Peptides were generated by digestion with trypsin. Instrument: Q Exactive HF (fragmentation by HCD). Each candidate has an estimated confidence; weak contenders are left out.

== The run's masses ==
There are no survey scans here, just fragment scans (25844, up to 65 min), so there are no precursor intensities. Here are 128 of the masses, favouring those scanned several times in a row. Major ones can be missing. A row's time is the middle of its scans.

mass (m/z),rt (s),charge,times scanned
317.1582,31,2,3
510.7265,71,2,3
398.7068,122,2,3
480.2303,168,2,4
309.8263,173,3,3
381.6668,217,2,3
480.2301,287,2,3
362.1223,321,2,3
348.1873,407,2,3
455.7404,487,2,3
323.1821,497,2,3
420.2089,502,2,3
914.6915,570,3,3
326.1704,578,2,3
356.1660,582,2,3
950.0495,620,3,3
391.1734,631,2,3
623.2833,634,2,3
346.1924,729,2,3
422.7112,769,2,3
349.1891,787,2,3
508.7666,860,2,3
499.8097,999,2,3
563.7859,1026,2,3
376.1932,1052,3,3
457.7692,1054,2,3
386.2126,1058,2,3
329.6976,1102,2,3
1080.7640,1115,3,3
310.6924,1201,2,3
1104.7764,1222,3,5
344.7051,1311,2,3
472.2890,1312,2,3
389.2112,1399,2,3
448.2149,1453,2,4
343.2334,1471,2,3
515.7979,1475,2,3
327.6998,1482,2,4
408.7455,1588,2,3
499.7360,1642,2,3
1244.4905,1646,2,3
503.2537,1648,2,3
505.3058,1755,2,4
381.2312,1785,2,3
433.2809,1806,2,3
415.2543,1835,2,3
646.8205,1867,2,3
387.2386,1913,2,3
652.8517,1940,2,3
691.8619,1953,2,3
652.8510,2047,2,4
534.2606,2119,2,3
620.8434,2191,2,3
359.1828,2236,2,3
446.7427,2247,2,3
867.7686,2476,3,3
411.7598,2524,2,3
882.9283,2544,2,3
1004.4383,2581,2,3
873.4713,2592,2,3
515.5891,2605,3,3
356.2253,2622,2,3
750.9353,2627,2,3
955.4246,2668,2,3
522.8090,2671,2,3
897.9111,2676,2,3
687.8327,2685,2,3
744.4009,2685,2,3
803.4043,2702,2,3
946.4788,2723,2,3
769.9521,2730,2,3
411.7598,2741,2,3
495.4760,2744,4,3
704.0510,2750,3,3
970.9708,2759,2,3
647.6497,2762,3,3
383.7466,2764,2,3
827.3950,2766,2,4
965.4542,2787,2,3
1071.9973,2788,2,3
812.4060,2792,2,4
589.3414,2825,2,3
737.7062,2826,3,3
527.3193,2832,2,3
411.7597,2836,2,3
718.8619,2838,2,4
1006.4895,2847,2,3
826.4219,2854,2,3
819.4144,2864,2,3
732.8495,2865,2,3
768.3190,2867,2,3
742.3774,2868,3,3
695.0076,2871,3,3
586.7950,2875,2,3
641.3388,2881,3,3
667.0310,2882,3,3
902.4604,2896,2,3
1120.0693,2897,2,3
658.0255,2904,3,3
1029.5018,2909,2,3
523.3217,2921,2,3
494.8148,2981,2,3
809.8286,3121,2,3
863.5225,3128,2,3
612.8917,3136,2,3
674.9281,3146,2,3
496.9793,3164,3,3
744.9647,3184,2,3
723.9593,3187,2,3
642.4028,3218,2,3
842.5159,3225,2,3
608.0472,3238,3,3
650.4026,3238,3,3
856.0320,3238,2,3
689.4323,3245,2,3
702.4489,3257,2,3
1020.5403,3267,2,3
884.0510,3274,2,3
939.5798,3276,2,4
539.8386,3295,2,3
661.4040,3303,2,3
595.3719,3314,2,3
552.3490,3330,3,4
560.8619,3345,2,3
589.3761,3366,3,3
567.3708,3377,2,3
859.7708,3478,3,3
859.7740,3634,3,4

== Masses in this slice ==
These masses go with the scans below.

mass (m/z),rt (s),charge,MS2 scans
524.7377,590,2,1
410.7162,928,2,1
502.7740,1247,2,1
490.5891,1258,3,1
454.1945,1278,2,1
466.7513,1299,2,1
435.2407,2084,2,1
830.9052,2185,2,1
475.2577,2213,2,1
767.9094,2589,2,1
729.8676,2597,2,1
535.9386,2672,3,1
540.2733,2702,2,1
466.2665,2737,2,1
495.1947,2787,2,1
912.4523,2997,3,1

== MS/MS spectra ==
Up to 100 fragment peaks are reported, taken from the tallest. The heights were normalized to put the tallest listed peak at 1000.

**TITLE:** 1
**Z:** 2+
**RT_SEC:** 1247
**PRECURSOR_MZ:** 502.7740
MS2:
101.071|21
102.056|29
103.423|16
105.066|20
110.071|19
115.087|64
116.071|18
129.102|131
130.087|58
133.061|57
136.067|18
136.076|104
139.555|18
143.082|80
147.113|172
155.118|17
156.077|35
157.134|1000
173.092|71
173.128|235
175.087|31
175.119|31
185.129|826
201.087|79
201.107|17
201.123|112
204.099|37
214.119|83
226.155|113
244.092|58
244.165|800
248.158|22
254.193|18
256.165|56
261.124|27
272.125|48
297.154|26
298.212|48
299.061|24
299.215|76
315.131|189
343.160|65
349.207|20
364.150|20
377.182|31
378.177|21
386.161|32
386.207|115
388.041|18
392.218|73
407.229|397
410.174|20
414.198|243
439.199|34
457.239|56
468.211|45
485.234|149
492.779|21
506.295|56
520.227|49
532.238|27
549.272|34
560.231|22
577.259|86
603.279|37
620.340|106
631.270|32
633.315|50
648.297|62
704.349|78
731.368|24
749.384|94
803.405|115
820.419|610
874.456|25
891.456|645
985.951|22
Matched peaks:
m/z 147.113: y1
m/z 244.165: y2
m/z 407.229: y3
m/z 506.295: y4
m/z 620.340: y5
m/z 749.384: y6
m/z 820.419: y7
m/z 891.456: y8
m/z 185.129: b2
m/z 256.165: b3
m/z 129.102: y1-H2O
m/z 130.087: y1-NH3
m/z 226.155: y2-H2O
m/z 731.368: y6-H2O
m/z 157.134: a2
m/z 115.087: int. AA-CO
m/z 143.082: int. AA
m/z 173.092: int. AE-CO
m/z 201.087: int. AE
m/z 214.119: int. NV
m/z 244.092: int. EN
m/z 261.124: int. YP
m/z 272.125: int. AAE
m/z 315.131: int. AEN
m/z 343.160: int. ENV
m/z 377.182: int. NVY
m/z 414.198: int. AENV
m/z 102.056: E immonium
m/z 136.076: Y immonium
Putative peptide: IAAENVYPK
Assignment confidence: 99%

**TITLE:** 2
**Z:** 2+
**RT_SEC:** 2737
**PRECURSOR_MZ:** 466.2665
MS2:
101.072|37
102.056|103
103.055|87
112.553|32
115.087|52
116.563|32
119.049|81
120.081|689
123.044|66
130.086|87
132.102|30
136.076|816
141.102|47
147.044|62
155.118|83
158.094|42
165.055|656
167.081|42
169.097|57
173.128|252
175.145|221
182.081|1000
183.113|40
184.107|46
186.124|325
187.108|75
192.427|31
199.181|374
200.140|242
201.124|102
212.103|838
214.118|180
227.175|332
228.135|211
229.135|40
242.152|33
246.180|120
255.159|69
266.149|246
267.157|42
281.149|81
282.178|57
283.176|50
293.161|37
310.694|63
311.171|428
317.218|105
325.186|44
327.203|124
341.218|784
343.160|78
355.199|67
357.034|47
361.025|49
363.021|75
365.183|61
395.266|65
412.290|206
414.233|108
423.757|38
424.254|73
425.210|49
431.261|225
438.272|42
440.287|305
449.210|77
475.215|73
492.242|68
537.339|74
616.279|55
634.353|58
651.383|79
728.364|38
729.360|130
Matched peaks:
m/z 182.081: y1
m/z 281.149: y2
m/z 492.242: y4
m/z 227.175: b2
m/z 341.218: b3
m/z 440.287: b4
m/z 537.339: b5
m/z 651.383: b6
m/z 475.215: y4-NH3
m/z 634.353: b6-NH3
m/z 199.181: a2
m/z 412.290: a4
m/z 311.171: int. NVP
m/z 327.203: int. LNV
m/z 424.254: int. LNVP
m/z 136.076: Y immonium
Putative peptide: ILNVPNVY
Assignment confidence: 99%

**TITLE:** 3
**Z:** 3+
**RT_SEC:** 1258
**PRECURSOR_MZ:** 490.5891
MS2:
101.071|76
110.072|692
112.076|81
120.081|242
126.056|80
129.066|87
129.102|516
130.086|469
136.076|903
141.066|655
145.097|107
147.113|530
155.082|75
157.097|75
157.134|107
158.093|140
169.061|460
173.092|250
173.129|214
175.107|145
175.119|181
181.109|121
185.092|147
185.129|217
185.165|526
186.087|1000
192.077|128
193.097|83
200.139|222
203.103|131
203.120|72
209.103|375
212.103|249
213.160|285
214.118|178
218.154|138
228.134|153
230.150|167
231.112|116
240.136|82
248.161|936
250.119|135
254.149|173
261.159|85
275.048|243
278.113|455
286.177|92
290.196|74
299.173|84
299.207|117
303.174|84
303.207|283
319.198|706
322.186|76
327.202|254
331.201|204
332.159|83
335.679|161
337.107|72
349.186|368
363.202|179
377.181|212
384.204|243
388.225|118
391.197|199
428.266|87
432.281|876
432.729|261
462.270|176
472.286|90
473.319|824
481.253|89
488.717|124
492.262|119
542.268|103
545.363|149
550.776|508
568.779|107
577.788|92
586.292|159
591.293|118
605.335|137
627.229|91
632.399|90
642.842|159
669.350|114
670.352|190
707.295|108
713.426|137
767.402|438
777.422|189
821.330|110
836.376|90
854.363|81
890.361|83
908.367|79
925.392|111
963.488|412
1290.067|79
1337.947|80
Matched peaks:
m/z 147.113: y1
m/z 248.161: y2
m/z 319.198: y3
m/z 432.281: y4
m/z 545.363: y5
m/z 632.399: y6
m/z 963.488: y9
m/z 550.776: y10^2
m/z 586.292: y11^2
m/z 642.842: y12^2
m/z 186.087: b2
m/z 299.173: b3
m/z 925.392: b9
m/z 129.102: y1-H2O
m/z 130.086: y1-NH3
m/z 230.150: y2-H2O
m/z 542.268: y10-NH3^2
m/z 577.788: y11-NH3^2
m/z 169.061: b2-NH3
m/z 707.295: b7-NH3
m/z 821.330: b8-NH3
m/z 908.367: b9-NH3
m/z 158.093: a2
m/z 286.177: int. LAT
m/z 322.186: int. IAH
m/z 110.072: H immonium
Putative peptide: ANIAHGC[+57.0215]NSILATK
Assignment confidence: 99%

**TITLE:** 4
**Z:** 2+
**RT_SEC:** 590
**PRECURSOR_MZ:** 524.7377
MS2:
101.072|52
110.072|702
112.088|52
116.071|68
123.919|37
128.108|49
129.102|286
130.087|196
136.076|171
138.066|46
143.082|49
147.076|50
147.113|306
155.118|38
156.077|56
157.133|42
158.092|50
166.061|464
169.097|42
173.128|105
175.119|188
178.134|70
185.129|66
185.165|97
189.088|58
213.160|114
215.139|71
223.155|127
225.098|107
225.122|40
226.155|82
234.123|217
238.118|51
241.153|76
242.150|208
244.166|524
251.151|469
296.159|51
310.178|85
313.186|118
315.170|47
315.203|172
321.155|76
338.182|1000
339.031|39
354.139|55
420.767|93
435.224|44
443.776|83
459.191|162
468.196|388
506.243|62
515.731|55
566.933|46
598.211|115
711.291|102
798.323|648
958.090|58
Matched peaks:
m/z 175.119: y1
m/z 798.323: y6
m/z 468.196: y7^2
m/z 251.151: b2
m/z 338.182: b3
m/z 711.291: b6
m/z 158.092: y1-NH3
m/z 321.155: y2-NH3
m/z 459.191: y7-H2O^2
m/z 223.155: a2
m/z 515.731: parent-H2O^2
m/z 225.098: int. HS
m/z 354.139: int. HSE
m/z 110.072: H immonium
m/z 112.088: R-NH3 immonium
m/z 136.076: Y immonium
Putative peptide: IHSEEDYR
Assignment confidence: 99%

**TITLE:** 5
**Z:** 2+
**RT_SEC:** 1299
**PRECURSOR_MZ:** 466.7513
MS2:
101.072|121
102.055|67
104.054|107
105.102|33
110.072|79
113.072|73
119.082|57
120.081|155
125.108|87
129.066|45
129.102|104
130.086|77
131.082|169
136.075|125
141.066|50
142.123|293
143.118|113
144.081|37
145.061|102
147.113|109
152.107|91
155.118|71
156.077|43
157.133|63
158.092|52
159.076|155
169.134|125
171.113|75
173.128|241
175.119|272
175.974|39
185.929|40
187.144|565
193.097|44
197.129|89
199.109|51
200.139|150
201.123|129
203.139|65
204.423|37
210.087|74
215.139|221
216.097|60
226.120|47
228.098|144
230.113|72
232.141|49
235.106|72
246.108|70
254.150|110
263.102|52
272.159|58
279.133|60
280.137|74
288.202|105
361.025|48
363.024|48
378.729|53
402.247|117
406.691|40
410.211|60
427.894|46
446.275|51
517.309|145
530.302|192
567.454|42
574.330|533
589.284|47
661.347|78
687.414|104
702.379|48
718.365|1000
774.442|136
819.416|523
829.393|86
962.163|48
Matched peaks:
m/z 175.119: y1
m/z 288.202: y2
m/z 402.247: y3
m/z 530.302: y4
m/z 661.347: y5
m/z 718.365: y6
m/z 819.416: y7
m/z 410.211: y7^2
m/z 215.139: b2
m/z 272.159: b3
m/z 158.092: y1-NH3
m/z 197.129: b2-H2O
m/z 254.150: b3-H2O
m/z 187.144: a2
m/z 101.072: Q immonium
m/z 104.054: M immonium
Putative peptide: LTGMQNIR
Assignment confidence: 99%

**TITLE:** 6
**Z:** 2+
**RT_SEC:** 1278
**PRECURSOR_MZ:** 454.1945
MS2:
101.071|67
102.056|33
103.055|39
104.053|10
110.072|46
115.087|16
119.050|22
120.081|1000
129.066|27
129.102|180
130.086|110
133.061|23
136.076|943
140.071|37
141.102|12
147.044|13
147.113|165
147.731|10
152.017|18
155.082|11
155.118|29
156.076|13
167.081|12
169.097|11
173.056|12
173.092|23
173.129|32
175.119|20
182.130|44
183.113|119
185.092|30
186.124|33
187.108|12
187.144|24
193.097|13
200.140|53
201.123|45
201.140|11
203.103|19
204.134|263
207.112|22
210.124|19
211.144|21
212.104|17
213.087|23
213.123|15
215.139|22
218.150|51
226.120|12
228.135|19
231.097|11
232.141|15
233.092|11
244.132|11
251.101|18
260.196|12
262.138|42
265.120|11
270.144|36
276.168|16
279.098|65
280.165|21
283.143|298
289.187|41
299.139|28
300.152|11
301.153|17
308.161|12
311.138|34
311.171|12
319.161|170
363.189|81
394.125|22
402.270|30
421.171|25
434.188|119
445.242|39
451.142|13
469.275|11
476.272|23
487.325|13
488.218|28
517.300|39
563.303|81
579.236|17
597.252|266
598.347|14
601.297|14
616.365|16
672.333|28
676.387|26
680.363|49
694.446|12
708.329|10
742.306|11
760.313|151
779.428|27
Matched peaks:
m/z 147.113: y1
m/z 204.134: y2
m/z 319.161: y3
m/z 434.188: y4
m/z 597.252: y5
m/z 760.313: y6
m/z 311.138: b2
m/z 129.102: y1-H2O
m/z 130.086: y1-NH3
m/z 186.124: y2-H2O
m/z 187.108: y2-NH3
m/z 301.153: y3-H2O
m/z 579.236: y5-H2O
m/z 742.306: y6-H2O
m/z 283.143: a2
m/z 173.056: int. DG
m/z 251.101: int. YD-CO
m/z 279.098: int. YD
m/z 394.125: int. YDD
m/z 451.142: int. YDDG
m/z 120.081: F immonium
m/z 136.076: Y immonium
Putative peptide: FYYDDGK
Assignment confidence: 99%
Likely co-fragmented peptide: QVYDIAAK, 2+, precursor 454.25. Ions: y2 218.150, b2 228.135, y3 289.187, y4 402.270, y5 517.300, y6 680.363, y7 779.428

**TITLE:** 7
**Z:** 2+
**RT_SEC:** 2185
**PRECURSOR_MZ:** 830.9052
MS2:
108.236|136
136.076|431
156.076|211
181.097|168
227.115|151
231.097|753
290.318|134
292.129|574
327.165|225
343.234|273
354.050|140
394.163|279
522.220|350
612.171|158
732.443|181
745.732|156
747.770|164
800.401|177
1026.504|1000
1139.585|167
Matched peaks:
m/z 156.076: y1
m/z 227.115: y2
m/z 1026.504: y9
m/z 1139.585: y10
m/z 231.097: b2
m/z 394.163: b3
m/z 522.220: b4
m/z 292.129: int. YQ
m/z 327.165: int. PTQ
m/z 136.076: Y immonium
Putative peptide: TEYQIPTQTC[+57.0215]VLAH
Assignment confidence: 90%

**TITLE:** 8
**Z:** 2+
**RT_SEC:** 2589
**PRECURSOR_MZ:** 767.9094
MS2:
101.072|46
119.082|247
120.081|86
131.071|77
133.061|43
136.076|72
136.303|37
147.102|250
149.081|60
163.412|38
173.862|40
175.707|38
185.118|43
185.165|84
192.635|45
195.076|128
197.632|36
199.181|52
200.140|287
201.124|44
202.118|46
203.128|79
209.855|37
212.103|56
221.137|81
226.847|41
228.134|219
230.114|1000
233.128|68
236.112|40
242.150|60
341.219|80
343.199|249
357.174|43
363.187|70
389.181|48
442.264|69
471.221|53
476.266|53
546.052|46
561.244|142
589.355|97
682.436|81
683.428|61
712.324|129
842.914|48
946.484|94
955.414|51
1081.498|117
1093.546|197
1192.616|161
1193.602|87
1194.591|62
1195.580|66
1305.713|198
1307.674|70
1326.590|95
Matched peaks:
m/z 363.187: y3
m/z 476.266: y4
m/z 589.355: y5
m/z 946.484: y8
m/z 1093.546: y9
m/z 1192.616: y10
m/z 1305.713: y11
m/z 230.114: b2
m/z 343.199: b3
m/z 442.264: b4
m/z 212.103: b2-H2O
m/z 202.118: a2
m/z 341.219: int. QIV
m/z 357.174: int. NEL
m/z 471.221: int. NNEL
m/z 101.072: Q immonium
m/z 120.081: F immonium
Putative peptide: TQIVFNNELLSEK
Assignment confidence: 99%

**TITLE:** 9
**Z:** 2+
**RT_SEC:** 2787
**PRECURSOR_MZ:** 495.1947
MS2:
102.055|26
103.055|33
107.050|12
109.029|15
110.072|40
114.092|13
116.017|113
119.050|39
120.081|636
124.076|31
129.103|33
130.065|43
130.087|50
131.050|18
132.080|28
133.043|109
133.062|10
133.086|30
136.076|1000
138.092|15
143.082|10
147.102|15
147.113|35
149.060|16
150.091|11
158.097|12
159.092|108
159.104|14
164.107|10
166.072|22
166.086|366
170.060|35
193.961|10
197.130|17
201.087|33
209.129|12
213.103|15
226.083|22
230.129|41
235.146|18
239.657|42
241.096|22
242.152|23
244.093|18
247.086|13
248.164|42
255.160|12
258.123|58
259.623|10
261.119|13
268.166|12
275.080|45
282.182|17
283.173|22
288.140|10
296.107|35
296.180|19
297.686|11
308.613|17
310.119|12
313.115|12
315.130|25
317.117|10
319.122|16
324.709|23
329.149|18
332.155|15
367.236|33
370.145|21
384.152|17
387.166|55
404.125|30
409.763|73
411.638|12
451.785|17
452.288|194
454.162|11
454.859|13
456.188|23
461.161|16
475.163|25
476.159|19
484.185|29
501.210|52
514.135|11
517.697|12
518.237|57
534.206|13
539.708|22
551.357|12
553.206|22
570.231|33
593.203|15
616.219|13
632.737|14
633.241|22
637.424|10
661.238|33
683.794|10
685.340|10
Matched peaks:
m/z 166.086: y1
m/z 329.149: y2
m/z 258.123: b2
m/z 387.166: b3
m/z 501.210: b4
m/z 661.238: b5
m/z 484.185: b4-NH3
m/z 230.129: a2
m/z 633.241: a5
m/z 201.087: int. AE
m/z 226.083: int. EN-H2O
m/z 244.093: int. EN
m/z 247.086: int. NC[+57.0215]-CO
m/z 275.080: int. NC[+57.0215]
m/z 315.130: int. AEN
m/z 404.125: int. ENC[+57.0215]
m/z 475.163: int. AENC[+57.0215]
m/z 102.055: E immonium
m/z 120.081: F immonium
m/z 133.043: C(cam) immonium
m/z 136.076: Y immonium
m/z 159.092: W immonium
Putative peptide: WAENC[+57.0215]YF
Assignment confidence: 90%

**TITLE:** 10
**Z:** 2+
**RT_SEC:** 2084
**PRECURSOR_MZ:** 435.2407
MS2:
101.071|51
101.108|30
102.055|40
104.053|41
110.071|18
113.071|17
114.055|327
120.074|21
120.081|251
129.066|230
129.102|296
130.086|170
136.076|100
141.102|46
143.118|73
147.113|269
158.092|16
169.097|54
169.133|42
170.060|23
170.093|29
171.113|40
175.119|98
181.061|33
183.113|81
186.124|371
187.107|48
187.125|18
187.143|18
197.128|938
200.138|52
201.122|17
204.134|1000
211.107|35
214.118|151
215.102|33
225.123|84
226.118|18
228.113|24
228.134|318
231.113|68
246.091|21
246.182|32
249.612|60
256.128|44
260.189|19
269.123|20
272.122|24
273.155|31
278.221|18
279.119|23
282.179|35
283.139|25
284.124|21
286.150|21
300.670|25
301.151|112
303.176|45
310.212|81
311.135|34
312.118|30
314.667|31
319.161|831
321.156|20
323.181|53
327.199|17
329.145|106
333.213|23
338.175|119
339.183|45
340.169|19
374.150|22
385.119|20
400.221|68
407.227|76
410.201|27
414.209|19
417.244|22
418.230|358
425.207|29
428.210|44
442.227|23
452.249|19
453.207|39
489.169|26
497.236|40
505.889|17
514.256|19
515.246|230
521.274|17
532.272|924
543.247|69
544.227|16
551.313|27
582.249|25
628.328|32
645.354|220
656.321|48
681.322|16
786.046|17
Matched peaks:
m/z 147.113: y1
m/z 204.134: y2
m/z 319.161: y3
m/z 418.230: y4
m/z 532.272: y5
m/z 645.354: y6
m/z 323.181: y6^2
m/z 225.123: b2
m/z 452.249: b4
m/z 551.313: b5
m/z 129.102: y1-H2O
m/z 130.086: y1-NH3
m/z 186.124: y2-H2O
m/z 187.107: y2-NH3
m/z 301.151: y3-H2O
m/z 400.221: y4-H2O
m/z 514.256: y5-H2O
m/z 515.246: y5-NH3
m/z 628.328: y6-NH3
m/z 314.667: y6-NH3^2
m/z 197.128: a2
m/z 310.212: a3
m/z 200.138: int. IN-CO
m/z 214.118: int. NV
m/z 215.102: int. VD
m/z 228.134: int. IN
m/z 272.122: int. VDG
m/z 329.145: int. NVD
m/z 442.227: int. INVD
m/z 101.071: Q immonium
m/z 101.108: K immonium
Putative peptide: [-17.0265]-QIINVDGK
Assignment confidence: 99%

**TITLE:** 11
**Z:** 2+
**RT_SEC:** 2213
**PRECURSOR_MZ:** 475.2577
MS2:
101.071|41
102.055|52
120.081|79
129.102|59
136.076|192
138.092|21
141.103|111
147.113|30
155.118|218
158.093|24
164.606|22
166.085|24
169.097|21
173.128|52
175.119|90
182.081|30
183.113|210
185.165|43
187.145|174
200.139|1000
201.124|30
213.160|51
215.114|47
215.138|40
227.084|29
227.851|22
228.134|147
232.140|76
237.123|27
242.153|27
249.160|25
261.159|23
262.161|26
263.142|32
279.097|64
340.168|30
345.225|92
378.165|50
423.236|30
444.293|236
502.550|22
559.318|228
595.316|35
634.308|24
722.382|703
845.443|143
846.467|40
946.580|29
Matched peaks:
m/z 175.119: y1
m/z 232.140: y2
m/z 345.225: y3
m/z 444.293: y4
m/z 559.318: y5
m/z 722.382: y6
m/z 228.134: b2
m/z 158.093: y1-NH3
m/z 215.114: y2-NH3
m/z 200.139: a2
m/z 185.165: int. VI-CO
m/z 213.160: int. VI
m/z 279.097: int. YD
m/z 378.165: int. YDV
m/z 136.076: Y immonium
Putative peptide: NIYDVIGR
Assignment confidence: 99%

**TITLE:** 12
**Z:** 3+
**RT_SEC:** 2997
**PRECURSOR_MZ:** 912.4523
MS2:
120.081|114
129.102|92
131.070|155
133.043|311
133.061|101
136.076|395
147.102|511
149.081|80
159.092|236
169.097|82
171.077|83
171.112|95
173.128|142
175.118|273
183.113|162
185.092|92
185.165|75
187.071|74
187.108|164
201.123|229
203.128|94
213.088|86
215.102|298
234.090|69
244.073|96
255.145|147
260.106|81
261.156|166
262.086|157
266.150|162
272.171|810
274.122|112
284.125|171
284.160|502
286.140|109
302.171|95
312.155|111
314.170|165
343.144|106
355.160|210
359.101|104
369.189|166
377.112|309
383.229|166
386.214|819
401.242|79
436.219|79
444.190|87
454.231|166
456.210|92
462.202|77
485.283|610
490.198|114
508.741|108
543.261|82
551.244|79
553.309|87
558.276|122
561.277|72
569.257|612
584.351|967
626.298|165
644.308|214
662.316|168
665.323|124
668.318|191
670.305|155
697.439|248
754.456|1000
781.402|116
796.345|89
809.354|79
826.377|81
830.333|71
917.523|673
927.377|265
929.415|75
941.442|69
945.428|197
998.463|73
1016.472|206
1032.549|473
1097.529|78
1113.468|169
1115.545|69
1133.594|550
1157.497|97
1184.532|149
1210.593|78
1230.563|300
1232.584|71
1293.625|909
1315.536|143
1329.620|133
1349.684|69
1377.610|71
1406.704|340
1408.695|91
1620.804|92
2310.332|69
Matched peaks:
m/z 175.118: y1
m/z 272.171: y2
m/z 386.214: y3
m/z 485.283: y4
m/z 584.351: y5
m/z 697.439: y6
m/z 754.456: y7
m/z 917.523: y8
m/z 1032.549: y9
m/z 1133.594: y10
m/z 1293.625: y11
m/z 1406.704: y12
m/z 1620.804: y14
m/z 201.123: b2
m/z 302.171: b3
m/z 401.242: b4
m/z 561.277: b5
m/z 662.316: b6
m/z 945.428: b9
m/z 1016.472: b10
m/z 1115.545: b11
m/z 1230.563: b12
m/z 1329.620: b13
m/z 255.145: y2-NH3
m/z 369.189: y3-NH3
m/z 183.113: b2-H2O
m/z 284.160: b3-H2O
m/z 383.229: b4-H2O
m/z 543.261: b5-H2O
m/z 644.308: b6-H2O
m/z 998.463: b10-H2O
m/z 1097.529: b11-H2O
m/z 173.128: a2
m/z 171.112: int. AV
m/z 187.071: int. GE
m/z 234.090: int. C[+57.0215]T-CO
m/z 244.073: int. C[+57.0215]T-H2O
m/z 260.106: int. VC[+57.0215]
m/z 262.086: int. C[+57.0215]T
m/z 274.122: int. IC[+57.0215]
m/z 284.125: int. PGE
m/z 286.140: int. AVD
m/z 355.160: int. PGEA
m/z 359.101: int. C[+57.0215]TD-H2O
m/z 377.112: int. C[+57.0215]TD
m/z 454.231: int. PGEAV
m/z 462.202: int. TTVC[+57.0215]
m/z 490.198: int. IC[+57.0215]TD
m/z 569.257: int. PGEAVD
m/z 133.043: C(cam) immonium
m/z 136.076: Y immonium
Putative peptide: VTTVC[+57.0215]TPGEAVDVIC[+57.0215]TDYGIVVNPR
Assignment confidence: 99%
Likely co-fragmented peptide: VDVPAPDVNTNGQIMAWMQDEYNK, 3+, precursor 912.42. Ions: b2 215.102, y2 261.156, b3 314.170, y6 796.345, y8 1113.468, y10 1315.536

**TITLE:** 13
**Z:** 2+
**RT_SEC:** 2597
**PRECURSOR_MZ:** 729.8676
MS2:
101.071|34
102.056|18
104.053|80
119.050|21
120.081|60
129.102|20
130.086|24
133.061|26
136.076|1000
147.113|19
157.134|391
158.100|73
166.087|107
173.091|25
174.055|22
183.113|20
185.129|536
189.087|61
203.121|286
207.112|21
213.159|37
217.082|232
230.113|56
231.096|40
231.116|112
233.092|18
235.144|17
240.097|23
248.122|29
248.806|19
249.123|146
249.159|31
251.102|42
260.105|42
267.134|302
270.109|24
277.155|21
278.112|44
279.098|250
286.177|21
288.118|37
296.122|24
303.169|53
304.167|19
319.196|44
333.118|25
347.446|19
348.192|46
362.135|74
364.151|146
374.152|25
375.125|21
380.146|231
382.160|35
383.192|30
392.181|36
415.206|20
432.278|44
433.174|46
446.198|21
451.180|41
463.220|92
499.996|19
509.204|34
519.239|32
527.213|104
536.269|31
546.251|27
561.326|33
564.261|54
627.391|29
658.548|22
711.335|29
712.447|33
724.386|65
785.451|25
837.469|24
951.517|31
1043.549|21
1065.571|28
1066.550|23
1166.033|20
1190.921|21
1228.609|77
Matched peaks:
m/z 147.113: y1
m/z 319.196: y3
m/z 432.278: y4
m/z 561.326: y5
m/z 724.386: y6
m/z 837.469: y7
m/z 951.517: y8
m/z 1065.571: y9
m/z 1228.609: y10
m/z 231.116: b2
m/z 129.102: y1-H2O
m/z 130.086: y1-NH3
m/z 203.121: a2
m/z 286.177: int. LTA
m/z 102.056: E immonium
m/z 104.053: M immonium
m/z 136.076: Y immonium
Putative peptide: MVYNNLYELTAK
Assignment confidence: 99%

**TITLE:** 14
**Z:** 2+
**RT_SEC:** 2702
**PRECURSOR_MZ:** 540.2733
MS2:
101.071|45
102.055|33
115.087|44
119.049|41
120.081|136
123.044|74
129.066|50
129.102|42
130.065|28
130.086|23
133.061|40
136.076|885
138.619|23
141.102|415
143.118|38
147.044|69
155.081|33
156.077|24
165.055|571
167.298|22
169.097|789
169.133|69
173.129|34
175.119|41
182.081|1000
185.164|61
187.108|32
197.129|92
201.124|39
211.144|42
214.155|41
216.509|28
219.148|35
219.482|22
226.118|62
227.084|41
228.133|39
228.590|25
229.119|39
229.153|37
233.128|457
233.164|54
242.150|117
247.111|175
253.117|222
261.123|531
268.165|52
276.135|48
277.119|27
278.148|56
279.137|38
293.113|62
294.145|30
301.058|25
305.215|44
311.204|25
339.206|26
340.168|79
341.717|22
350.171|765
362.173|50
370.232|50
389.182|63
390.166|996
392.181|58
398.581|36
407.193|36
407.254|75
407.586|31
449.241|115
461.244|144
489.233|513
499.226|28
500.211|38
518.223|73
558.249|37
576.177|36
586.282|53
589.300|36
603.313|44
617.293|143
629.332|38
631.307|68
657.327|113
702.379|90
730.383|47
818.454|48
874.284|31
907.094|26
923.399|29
Matched peaks:
m/z 182.081: y1
m/z 253.117: y2
m/z 350.171: y3
m/z 449.241: y4
m/z 129.066: b2
m/z 242.150: b3
m/z 339.206: b4
m/z 631.307: b6
m/z 730.383: b7
m/z 101.071: a2
m/z 214.155: a3
m/z 603.313: a6
m/z 702.379: a7
m/z 268.165: int. GIP
m/z 390.166: int. PYE
m/z 392.181: int. YEV
m/z 489.233: int. PYEV
m/z 657.327: int. PYEVPA
m/z 102.055: E immonium
m/z 136.076: Y immonium
Putative peptide: AGIPYEVPAY
Assignment confidence: 99%

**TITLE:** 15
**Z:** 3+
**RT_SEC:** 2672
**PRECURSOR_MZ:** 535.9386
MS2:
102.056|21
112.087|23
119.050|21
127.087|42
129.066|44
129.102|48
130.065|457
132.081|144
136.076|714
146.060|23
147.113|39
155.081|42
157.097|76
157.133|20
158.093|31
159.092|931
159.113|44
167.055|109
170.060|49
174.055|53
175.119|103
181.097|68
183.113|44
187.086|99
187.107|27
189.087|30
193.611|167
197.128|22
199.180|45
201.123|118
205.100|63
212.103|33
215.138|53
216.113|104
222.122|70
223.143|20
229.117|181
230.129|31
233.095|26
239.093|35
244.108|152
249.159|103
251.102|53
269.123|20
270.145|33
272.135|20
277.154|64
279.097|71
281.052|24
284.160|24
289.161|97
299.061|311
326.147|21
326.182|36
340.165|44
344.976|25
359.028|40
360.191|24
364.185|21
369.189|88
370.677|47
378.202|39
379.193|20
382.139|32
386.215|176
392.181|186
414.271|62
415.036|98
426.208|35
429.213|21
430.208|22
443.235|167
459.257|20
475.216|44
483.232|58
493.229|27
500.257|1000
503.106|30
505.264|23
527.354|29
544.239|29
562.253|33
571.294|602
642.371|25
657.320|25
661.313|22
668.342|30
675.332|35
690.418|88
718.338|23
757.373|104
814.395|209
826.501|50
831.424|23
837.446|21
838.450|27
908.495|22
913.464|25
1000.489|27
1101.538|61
Matched peaks:
m/z 175.119: y1
m/z 289.161: y3
m/z 386.215: y4
m/z 193.611: y4^2
m/z 443.235: y5
m/z 222.122: y5^2
m/z 500.257: y6
m/z 571.294: y7
m/z 757.373: y8
m/z 379.193: y8^2
m/z 814.395: y9
m/z 913.464: y10
m/z 1000.489: y11
m/z 1101.538: y12
m/z 229.117: b2
m/z 392.181: b3
m/z 505.264: b4
m/z 158.093: y1-NH3
m/z 272.135: y3-NH3
m/z 369.189: y4-NH3
m/z 426.208: y5-NH3
m/z 483.232: y6-NH3
m/z 370.677: y8-NH3^2
m/z 675.332: b6-H2O
m/z 831.424: b8-H2O
m/z 201.123: a2
m/z 364.185: a3
m/z 127.087: int. GP-CO
m/z 129.066: int. AG
m/z 129.102: int. VG-CO
m/z 155.081: int. GP
m/z 157.097: int. VG
m/z 159.113: int. SV-CO
m/z 187.107: int. SV
m/z 189.087: int. TS
m/z 197.128: int. IT-H2O
m/z 212.103: int. GGP
m/z 215.138: int. IT
m/z 216.113: int. GW-CO
m/z 244.108: int. GW
m/z 249.159: int. YI-CO
m/z 251.102: int. DY-CO
m/z 269.123: int. GGPG
m/z 277.154: int. YI
m/z 279.097: int. DY
m/z 360.191: int. YIT-H2O
m/z 378.202: int. YIT
m/z 430.208: int. SVGW
m/z 493.229: int. DYIT
m/z 112.087: R-NH3 immonium
m/z 136.076: Y immonium
m/z 159.092: W immonium
Putative peptide: IDYITSVGWAGGPGGR
Assignment confidence: 99%

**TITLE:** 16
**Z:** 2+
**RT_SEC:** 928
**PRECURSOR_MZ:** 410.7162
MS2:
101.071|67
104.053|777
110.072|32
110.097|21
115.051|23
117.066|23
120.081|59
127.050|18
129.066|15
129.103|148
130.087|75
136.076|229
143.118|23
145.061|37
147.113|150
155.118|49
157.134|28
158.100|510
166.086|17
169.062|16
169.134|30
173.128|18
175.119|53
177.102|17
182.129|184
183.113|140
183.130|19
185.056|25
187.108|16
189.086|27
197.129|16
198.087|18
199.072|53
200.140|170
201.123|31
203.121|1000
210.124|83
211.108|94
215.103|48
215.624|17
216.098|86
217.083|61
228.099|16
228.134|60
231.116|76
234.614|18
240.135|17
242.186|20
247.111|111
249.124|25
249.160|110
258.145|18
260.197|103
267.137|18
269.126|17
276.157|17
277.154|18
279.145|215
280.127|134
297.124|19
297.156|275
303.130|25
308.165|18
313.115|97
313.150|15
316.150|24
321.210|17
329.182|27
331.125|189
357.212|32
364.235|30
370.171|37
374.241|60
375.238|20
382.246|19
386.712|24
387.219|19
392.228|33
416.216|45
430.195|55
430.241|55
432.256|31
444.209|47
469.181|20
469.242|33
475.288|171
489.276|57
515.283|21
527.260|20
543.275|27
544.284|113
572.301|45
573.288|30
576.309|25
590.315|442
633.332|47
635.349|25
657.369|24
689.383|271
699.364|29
Matched peaks:
m/z 147.113: y1
m/z 260.197: y2
m/z 374.241: y3
m/z 475.288: y4
m/z 590.315: y5
m/z 689.383: y6
m/z 231.116: b2
m/z 129.103: y1-H2O
m/z 130.087: y1-NH3
m/z 242.186: y2-H2O
m/z 357.212: y3-NH3
m/z 572.301: y5-H2O
m/z 573.288: y5-NH3
m/z 203.121: a2
m/z 313.115: int. DTN-H2O
m/z 316.150: int. VDT
m/z 329.182: int. TNI
m/z 331.125: int. DTN
m/z 430.195: int. VDTN
m/z 444.209: int. DTNI
m/z 104.053: M immonium
Putative peptide: MVDTNIK
Assignment confidence: 99%

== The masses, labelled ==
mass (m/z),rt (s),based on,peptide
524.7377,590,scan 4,IHSEEDYR
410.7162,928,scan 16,MVDTNIK
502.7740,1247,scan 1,IAAENVYPK
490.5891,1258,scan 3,ANIAHGC[+57.0215]NSILATK
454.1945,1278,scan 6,FYYDDGK
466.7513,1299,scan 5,LTGMQNIR
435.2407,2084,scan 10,[-17.0265]-QIINVDGK
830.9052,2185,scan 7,TEYQIPTQTC[+57.0215]VLAH
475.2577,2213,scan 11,NIYDVIGR
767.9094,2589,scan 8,TQIVFNNELLSEK
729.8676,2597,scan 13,MVYNNLYELTAK
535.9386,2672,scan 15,IDYITSVGWAGGPGGR
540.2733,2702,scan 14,AGIPYEVPAY
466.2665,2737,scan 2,ILNVPNVY
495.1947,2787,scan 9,WAENC[+57.0215]YF
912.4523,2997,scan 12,VTTVC[+57.0215]TPGEAVDVIC[+57.0215]TDYGIVVNPR